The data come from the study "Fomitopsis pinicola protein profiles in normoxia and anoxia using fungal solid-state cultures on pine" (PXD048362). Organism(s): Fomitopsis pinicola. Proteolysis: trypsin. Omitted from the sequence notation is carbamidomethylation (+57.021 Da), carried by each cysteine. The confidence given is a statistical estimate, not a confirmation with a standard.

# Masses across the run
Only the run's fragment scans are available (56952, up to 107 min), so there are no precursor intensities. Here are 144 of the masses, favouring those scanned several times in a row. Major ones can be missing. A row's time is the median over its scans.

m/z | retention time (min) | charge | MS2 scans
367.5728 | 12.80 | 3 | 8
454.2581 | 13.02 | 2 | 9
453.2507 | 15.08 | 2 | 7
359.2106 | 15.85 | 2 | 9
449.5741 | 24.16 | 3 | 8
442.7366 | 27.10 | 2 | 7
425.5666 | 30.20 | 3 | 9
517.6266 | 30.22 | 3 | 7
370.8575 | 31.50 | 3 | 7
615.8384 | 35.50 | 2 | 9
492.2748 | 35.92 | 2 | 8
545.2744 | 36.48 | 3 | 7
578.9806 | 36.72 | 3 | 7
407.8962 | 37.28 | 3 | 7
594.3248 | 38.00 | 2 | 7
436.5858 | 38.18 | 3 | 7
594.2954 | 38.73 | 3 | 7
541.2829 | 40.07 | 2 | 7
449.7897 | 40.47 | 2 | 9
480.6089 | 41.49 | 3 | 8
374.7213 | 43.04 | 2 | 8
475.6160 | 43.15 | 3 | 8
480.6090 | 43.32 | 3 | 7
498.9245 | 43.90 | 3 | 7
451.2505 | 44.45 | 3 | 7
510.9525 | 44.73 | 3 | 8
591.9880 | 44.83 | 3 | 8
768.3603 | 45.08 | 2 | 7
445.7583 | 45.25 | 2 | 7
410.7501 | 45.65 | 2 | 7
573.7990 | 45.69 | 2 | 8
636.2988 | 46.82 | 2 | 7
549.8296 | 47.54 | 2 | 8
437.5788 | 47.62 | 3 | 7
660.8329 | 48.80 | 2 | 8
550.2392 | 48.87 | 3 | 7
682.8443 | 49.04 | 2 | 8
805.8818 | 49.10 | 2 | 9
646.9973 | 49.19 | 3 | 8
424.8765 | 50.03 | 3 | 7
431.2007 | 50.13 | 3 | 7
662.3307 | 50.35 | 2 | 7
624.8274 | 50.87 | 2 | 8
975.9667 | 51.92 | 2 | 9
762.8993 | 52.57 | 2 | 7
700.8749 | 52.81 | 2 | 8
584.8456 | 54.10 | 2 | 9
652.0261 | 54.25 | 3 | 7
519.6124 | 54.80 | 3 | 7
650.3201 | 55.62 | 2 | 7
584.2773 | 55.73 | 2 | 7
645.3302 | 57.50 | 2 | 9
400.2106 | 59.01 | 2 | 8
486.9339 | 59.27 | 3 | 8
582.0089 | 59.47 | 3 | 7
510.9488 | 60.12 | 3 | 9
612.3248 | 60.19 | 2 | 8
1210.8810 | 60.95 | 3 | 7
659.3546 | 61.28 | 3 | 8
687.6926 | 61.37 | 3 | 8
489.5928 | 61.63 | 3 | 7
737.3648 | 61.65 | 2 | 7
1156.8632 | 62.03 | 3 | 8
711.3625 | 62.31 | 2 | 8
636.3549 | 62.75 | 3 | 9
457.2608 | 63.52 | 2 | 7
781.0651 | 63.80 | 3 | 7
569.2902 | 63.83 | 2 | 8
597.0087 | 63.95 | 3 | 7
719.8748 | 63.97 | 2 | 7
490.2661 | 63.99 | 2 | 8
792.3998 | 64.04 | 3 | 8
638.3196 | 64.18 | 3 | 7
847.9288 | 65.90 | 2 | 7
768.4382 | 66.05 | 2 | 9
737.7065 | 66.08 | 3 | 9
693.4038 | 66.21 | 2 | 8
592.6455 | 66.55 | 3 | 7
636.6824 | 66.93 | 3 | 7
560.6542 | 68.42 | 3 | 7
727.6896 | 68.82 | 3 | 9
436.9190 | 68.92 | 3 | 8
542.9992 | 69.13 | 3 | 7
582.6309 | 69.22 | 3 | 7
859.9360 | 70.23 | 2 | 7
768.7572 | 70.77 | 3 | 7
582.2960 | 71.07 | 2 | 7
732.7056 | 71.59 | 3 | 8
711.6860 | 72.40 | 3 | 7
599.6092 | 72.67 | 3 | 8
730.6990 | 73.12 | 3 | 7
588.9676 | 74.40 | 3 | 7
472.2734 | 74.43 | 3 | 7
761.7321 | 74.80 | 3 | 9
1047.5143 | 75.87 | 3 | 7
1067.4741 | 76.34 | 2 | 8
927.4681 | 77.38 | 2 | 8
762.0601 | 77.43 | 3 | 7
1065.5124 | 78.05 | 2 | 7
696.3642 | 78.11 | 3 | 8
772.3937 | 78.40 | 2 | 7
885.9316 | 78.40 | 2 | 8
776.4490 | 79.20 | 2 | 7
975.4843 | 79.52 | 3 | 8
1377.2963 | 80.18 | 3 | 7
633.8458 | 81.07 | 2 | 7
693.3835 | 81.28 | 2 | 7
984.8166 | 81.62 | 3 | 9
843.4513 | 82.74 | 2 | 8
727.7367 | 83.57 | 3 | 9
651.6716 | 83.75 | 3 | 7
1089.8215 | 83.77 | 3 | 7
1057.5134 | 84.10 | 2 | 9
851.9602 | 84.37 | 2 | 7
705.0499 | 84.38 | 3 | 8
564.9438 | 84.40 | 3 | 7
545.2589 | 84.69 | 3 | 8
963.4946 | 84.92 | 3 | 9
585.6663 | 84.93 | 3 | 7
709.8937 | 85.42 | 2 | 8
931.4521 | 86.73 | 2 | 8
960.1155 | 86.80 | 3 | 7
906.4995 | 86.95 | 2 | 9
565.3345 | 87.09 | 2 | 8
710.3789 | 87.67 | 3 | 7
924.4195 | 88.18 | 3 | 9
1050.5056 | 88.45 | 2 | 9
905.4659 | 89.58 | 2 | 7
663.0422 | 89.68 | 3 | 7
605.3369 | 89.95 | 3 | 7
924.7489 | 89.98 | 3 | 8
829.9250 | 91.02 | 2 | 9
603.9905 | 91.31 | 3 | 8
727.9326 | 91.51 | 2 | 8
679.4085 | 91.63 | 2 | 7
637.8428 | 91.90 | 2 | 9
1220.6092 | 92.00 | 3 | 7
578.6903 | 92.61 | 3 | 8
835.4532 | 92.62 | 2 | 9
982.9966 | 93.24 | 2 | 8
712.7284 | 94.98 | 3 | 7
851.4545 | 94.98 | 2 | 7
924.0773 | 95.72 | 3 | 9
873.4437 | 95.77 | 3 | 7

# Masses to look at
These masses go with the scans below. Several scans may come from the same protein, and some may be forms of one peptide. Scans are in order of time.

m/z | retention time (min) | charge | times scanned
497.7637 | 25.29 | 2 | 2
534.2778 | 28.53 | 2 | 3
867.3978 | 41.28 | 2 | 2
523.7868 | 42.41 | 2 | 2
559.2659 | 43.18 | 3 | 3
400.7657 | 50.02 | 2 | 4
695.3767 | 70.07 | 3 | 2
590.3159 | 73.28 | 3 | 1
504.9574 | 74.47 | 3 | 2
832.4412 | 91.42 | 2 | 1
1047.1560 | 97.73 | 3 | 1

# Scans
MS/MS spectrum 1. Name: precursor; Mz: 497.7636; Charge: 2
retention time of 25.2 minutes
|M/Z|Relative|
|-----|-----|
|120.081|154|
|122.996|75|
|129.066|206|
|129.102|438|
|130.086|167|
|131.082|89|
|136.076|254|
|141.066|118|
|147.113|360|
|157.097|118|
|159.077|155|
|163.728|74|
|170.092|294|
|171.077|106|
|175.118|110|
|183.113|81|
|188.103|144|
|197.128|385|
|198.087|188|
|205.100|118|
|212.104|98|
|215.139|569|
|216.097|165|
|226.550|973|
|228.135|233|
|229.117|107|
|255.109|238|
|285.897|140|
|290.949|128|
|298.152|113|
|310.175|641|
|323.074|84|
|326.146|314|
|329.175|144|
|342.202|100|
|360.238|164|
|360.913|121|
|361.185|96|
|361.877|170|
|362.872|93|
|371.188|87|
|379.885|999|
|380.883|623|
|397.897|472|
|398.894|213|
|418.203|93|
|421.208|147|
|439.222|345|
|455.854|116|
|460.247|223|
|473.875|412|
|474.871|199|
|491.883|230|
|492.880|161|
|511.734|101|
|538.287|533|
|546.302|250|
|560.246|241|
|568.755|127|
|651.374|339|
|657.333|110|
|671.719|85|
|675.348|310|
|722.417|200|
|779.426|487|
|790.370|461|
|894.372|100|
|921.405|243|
Peptide: GGTGAIVEYK
Conf.: very strong
Annotated peaks:
- y1, 147.113
- y2, 310.175
- y3, 439.222
- y4, 538.287
- y5, 651.374
- y6, 722.417
- y7, 779.426
- b3, 216.097
- y1-H2O, 129.102
- y1-NH3, 130.086
- y3-H2O, 421.208
- y9-H2O²⁺, 460.247
- b3-H2O, 198.087
- b4-H2O, 255.109
- b5-H2O, 326.146
- a3, 188.103
- IVE internal, 342.202
- Imm-Y, 136.076
Probable co-eluting peptide: EILNTMDEGEGRK (3+), giving y3 360.238, y5 546.302, y7 790.370, y8 921.405

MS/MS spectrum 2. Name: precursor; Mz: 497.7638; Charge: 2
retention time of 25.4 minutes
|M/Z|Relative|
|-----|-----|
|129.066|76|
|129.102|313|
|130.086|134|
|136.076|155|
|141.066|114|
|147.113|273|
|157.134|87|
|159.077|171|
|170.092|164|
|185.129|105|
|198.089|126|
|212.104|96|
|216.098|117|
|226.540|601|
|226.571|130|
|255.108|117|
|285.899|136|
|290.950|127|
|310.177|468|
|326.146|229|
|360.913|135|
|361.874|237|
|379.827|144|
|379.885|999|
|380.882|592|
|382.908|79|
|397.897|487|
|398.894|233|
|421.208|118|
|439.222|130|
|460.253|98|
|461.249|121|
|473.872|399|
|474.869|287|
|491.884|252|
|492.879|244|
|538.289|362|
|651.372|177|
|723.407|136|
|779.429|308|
Same precursor as scan 1 and at about the same time. Shared peaks include scan 1's b3, y1, y2, y3, y4, y5 and y7.
Peptide: GGTGAIVEYK
Conf.: very strong
Annotated peaks:
- y1, 147.113
- y2, 310.177
- y3, 439.222
- y4, 538.289
- y5, 651.372
- y7, 779.429
- b3, 216.098
- y1-H2O, 129.102
- y1-NH3, 130.086
- y3-H2O, 421.208
- y9-H2O²⁺, 460.253
- b3-H2O, 198.089
- b4-H2O, 255.108
- b5-H2O, 326.146
- Imm-Y, 136.076

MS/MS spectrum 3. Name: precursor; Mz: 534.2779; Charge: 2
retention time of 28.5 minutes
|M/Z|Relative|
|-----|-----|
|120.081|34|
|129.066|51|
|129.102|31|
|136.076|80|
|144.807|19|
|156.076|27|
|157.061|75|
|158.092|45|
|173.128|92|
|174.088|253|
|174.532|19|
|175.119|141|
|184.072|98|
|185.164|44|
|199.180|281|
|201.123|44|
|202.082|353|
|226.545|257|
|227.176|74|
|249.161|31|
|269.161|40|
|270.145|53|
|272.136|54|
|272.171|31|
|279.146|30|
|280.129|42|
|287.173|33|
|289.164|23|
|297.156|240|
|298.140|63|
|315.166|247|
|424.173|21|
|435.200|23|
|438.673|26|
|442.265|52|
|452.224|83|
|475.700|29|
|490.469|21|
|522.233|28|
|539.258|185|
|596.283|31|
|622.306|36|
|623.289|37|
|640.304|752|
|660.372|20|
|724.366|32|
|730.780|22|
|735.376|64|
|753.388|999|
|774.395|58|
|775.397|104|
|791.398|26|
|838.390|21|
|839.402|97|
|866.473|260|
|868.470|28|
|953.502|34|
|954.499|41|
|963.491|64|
Peptide: NSIITSYNR
Conf.: very strong
Annotated peaks:
- y1, 175.119
- y2, 289.164
- y3, 452.224
- y4, 539.258
- y5, 640.304
- y6, 753.388
- y7, 866.473
- y8, 953.502
- b2, 202.082
- b3, 315.166
- y1-NH3, 158.092
- y2-NH3, 272.136
- y3-NH3, 435.200
- y4-NH3, 522.233
- y6-H2O, 735.376
- b2-H2O, 184.072
- b3-H2O, 297.156
- b3-NH3, 298.140
- a2, 174.088
- a3, 287.173
- SI-CO internal, 173.128
- II-CO internal, 199.180
- SI internal, 201.123
- II internal, 227.176
- Imm-Y, 136.076
- y8 13C, 954.499

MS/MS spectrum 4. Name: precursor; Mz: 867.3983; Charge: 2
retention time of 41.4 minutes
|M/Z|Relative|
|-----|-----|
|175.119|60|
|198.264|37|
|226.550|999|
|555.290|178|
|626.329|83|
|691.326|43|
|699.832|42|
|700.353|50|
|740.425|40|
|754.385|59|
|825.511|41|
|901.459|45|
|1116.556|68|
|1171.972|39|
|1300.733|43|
Peptide: GYDPGQNTFQAPPADR
Conf.: strong
Annotated peaks:
- y1, 175.119
- y5, 555.290
- y6, 626.329
- y7, 754.385
- y8, 901.459
- y10, 1116.556
- y13²⁺, 699.832
- y13-NH3²⁺, 691.326

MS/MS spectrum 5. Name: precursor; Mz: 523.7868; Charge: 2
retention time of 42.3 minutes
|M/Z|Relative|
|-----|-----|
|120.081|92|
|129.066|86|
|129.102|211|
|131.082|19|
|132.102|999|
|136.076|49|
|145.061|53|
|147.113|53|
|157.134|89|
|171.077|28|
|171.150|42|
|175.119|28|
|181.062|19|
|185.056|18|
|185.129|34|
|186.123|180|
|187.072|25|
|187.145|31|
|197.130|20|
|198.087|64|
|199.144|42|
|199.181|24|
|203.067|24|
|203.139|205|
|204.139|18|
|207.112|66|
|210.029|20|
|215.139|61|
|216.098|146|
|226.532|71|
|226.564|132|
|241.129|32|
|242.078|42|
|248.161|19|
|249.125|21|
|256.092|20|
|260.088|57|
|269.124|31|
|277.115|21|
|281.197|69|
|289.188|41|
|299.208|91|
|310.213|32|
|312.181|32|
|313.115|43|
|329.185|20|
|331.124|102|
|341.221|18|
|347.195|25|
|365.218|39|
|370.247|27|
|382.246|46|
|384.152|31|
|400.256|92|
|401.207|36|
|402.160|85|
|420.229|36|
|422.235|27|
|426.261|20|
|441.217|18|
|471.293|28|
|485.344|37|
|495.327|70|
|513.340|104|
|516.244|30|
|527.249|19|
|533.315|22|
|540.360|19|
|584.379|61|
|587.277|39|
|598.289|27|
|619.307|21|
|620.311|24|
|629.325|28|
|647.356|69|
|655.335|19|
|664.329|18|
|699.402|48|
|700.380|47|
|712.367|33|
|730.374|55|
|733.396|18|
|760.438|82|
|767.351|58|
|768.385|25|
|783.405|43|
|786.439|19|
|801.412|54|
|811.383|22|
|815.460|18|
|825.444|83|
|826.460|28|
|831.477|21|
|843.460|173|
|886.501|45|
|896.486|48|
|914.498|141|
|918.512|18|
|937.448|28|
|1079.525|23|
Peptide: AGSALNLMAAK
Conf.: strong
Annotated peaks:
- y1, 147.113
- y3, 289.188
- y4, 420.229
- y5, 533.315
- y6, 647.356
- y7, 760.438
- y8, 831.477
- y9, 918.512
- b2, 129.066
- b3, 216.098
- y1-H2O, 129.102
- b3-H2O, 198.087
- b4-H2O, 269.124
Probable co-eluting peptide: GKITIADSGAI (2+), giving y1 132.102, b2 186.123, y2 203.139, b3 299.208, y4 347.195, b4 400.256, b5 513.340, b6 584.379, b7 699.402, b8 786.439, b9 843.460, b10 914.498

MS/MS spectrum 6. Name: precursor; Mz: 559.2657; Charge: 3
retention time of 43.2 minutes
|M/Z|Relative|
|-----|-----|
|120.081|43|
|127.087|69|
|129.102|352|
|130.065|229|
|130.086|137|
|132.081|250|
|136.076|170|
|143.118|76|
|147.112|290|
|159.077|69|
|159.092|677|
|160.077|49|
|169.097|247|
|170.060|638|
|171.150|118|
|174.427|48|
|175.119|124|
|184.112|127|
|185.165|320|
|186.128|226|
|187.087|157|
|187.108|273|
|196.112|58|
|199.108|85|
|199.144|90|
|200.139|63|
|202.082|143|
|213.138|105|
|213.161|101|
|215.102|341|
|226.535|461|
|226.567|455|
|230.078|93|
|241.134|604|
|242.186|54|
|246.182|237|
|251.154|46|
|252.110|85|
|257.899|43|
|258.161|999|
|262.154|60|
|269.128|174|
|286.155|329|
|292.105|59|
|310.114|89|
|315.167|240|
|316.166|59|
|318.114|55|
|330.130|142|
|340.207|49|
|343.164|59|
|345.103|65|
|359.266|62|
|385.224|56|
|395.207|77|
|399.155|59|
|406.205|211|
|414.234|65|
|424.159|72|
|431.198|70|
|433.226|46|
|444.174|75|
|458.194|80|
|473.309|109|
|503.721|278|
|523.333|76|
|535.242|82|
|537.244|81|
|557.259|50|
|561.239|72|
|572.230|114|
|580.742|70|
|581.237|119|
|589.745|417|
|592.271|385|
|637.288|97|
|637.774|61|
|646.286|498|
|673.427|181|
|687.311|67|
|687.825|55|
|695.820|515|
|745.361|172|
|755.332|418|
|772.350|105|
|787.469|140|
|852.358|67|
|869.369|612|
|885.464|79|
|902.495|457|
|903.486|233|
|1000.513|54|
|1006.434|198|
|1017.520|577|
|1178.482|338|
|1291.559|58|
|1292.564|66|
Peptide: WVVIGDHNYGEGSSR
Conf.: very strong
Annotated peaks:
- y1, 175.119
- y2, 262.154
- y4, 406.205
- y5, 535.242
- y6, 592.271
- y7, 755.332
- y8, 869.369
- y9, 1006.434
- y9²⁺, 503.721
- y10²⁺, 561.239
- y11, 1178.482
- y11²⁺, 589.745
- y12, 1291.559
- y12²⁺, 646.286
- y13²⁺, 695.820
- y14²⁺, 745.361
- b2, 286.155
- b3, 385.224
- y11-H2O²⁺, 580.742
- y11-NH3²⁺, 581.237
- y12-H2O²⁺, 637.288
- y12-NH3²⁺, 637.774
- y13-NH3²⁺, 687.311
- b7-H2O²⁺, 395.207
- a2, 258.161
- VV-CO internal, 171.150
- VI-CO internal, 185.165
- VV internal, 199.144
- VI internal, 213.161
- HN internal, 252.110
- GDH internal, 310.114
- GDHN internal, 424.159
- Imm-Y, 136.076
- Imm-W, 159.092
- y12 13C, 1292.564
Probable co-eluting peptide: VDDNISNIVK (2+), giving y1 147.112, b2 215.102, y2 246.182, b3 330.130, y3 359.266, b4 444.174, y4 473.309, b5 557.259, y6 673.427, y7 787.469, y8 902.495, y9 1017.520

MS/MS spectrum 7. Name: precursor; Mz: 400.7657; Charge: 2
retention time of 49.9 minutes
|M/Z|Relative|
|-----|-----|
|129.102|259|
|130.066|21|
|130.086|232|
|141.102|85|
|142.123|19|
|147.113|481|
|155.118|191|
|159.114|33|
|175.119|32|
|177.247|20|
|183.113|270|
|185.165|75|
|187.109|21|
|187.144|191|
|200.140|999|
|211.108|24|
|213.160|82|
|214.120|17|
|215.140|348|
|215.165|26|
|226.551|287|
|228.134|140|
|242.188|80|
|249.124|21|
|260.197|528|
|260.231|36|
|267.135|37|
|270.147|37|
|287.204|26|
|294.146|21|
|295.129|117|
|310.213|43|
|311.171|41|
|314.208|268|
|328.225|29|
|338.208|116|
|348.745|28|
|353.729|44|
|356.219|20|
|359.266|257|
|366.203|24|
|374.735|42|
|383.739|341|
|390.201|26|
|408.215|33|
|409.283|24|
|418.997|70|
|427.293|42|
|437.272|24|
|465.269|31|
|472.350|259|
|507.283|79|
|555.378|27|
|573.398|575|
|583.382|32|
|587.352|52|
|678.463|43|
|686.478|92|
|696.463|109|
Peptide: NLTLVLK
Conf.: strong
Annotated peaks:
- y1, 147.113
- y2, 260.197
- y3, 359.266
- y4, 472.350
- y5, 573.398
- y5²⁺, 287.204
- y6, 686.478
- b2, 228.134
- y1-H2O, 129.102
- y1-NH3, 130.086
- y2-H2O, 242.188
- b2-NH3, 211.108
- b3-H2O, 311.171
- a2, 200.140
- LV-CO internal, 185.165
- LT-CO internal, 187.144
- LV internal, 213.160
- LT internal, 215.140
- LTL-H2O internal, 310.213
- TLV internal, 314.208
- LTL internal, 328.225
- LTLV internal, 427.293

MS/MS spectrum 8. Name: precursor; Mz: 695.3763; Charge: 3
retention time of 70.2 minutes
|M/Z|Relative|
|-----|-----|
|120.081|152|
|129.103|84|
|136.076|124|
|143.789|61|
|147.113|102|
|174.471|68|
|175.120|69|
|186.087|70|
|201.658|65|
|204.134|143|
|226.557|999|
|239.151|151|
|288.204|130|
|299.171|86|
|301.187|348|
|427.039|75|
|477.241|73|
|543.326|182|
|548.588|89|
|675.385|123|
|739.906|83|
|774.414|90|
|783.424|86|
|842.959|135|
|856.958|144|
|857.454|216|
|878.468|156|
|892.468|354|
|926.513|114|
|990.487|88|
Peptide: VRPDDRVDILGLESFAPGK
Conf.: strong
Annotated peaks:
- y1, 147.113
- y2, 204.134
- y3, 301.187
- b8²⁺, 477.241
- b12²⁺, 675.385
- b13²⁺, 739.906
- b14²⁺, 783.424
- b15²⁺, 856.958
- b16²⁺, 892.468
- y1-H2O, 129.103
- y16-H2O²⁺, 857.454
- b2-NH3, 239.151
- b2-NH3²⁺, 120.081
- b14-H2O²⁺, 774.414

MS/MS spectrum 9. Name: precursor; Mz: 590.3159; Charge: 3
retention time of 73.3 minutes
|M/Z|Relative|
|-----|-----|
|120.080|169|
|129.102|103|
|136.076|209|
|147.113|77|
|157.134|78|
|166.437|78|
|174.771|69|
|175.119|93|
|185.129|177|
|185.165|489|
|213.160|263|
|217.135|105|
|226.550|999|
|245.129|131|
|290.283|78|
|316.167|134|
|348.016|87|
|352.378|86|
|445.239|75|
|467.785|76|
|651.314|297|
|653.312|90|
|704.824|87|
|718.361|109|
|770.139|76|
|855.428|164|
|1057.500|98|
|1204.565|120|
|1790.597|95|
Peptide: VLLAAPFAMHSWNGVR
Conf.: very strong
Annotated peaks:
- y1, 175.119
- y5²⁺, 316.167
- y6, 718.361
- y7, 855.428
- y9, 1057.500
- y10, 1204.565
- y11²⁺, 651.314
- b2, 213.160
- a2, 185.165
- LA-CO internal, 157.134
- LA internal, 185.129
- PF-CO internal, 217.135
- PF internal, 245.129
- Imm-F, 120.080

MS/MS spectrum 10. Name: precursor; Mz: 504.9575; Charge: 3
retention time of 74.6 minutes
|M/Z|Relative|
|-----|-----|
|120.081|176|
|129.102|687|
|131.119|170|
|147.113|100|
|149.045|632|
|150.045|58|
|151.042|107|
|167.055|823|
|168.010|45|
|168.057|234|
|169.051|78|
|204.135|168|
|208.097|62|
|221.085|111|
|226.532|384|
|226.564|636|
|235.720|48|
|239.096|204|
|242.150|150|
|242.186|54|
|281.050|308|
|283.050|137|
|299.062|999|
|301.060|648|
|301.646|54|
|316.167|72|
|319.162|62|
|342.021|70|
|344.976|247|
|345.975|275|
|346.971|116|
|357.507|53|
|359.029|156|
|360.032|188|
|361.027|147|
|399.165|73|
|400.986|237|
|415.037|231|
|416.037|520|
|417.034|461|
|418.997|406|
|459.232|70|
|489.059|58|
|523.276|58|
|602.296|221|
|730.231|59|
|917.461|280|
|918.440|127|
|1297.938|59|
Peptide: LQLLKPFAPWDGK
Conf.: strong
Annotated peaks:
- y1, 147.113
- y2, 204.135
- y3, 319.162
- y5, 602.296
- y5²⁺, 301.646
- y8, 917.461
- y8²⁺, 459.232
- y9²⁺, 523.276
- b2, 242.150
- y1-H2O, 129.102
- Imm-F, 120.081

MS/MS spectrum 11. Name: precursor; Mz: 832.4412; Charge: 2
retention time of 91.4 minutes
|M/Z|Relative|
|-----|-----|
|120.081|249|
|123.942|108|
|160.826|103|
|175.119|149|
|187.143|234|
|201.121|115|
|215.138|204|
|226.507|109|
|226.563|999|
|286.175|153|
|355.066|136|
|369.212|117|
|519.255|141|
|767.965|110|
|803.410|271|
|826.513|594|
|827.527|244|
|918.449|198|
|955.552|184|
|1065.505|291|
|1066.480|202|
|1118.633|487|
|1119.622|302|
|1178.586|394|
Peptide: TLATVLFDSPEAMIR
Conf.: very strong
Annotated peaks:
- y1, 175.119
- y7, 803.410
- y8, 918.449
- y9, 1065.505
- y10, 1178.586
- b2, 215.138
- b3, 286.175
- b4-H2O, 369.212
- a2, 187.143
- Imm-F, 120.081

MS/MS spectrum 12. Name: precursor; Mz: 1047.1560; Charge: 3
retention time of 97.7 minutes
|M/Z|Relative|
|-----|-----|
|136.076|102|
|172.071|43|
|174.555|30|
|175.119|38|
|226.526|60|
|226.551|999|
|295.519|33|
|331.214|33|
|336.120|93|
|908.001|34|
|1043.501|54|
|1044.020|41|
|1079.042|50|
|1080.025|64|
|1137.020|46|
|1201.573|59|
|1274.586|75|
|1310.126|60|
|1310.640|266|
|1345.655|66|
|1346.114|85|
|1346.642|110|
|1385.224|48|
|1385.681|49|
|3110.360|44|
Peptide: DGYIAAFEDAGGVVLANACGPCIGQWDRR at M+1
Conf.: strong
Annotated peaks:
- y1, 175.119
- y2, 331.214
- y19²⁺, 1043.501
- y20²⁺, 1079.042
- y23²⁺, 1274.586
- y24²⁺, 1310.126
- y25²⁺, 1345.655
- b3, 336.120
- Imm-Y, 136.076

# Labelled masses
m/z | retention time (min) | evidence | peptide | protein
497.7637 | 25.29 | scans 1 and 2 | GGTGAIVEYK | Aconitate hydratase, mitochondrial (S8FI30)
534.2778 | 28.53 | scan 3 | NSIITSYNR | Aconitate hydratase, mitochondrial (S8FI30)
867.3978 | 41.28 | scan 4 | GYDPGQNTFQAPPADR | Aconitate hydratase, mitochondrial (S8FI30)
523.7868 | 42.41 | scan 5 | AGSALNLMAAK | Aconitate hydratase, mitochondrial (S8FI30)
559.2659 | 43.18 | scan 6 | WVVIGDHNYGEGSSR | Aconitate hydratase, mitochondrial (S8FI30)
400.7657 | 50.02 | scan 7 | NLTLVLK | Aconitate hydratase, mitochondrial (S8FI30)
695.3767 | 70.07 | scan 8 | VRPDDRVDILGLESFAPGK | Aconitate hydratase, mitochondrial (S8FI30)
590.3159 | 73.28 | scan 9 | VLLAAPFAMHSWNGVR | Succinate dehydrogenase cytochrome b560 subunit (S8G691)
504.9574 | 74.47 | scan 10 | LQLLKPFAPWDGK | Aconitate hydratase, mitochondrial (S8FI30)
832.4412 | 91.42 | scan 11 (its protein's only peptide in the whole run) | TLATVLFDSPEAMIR | Clp R domain-containing protein (A0A165M262) (rests on one peptide)
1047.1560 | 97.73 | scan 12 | DGYIAAFEDAGGVVLANACGPCIGQWDRR at M+1 | Aconitate hydratase, mitochondrial (S8FI30)

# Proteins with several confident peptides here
- Scans 1, 2, 3, 4, 5, 6, 7, 8, 10 and 12: 9 peptides of Aconitate hydratase, mitochondrial (FOMPIDRAFT_1051810, S8FI30, Fomitopsis schrenkii). These scans cover residues 241-250, 412-440, 448-456, 518-533, 547-559, 639-653, 700-725 and 750-760 of its 765 residues.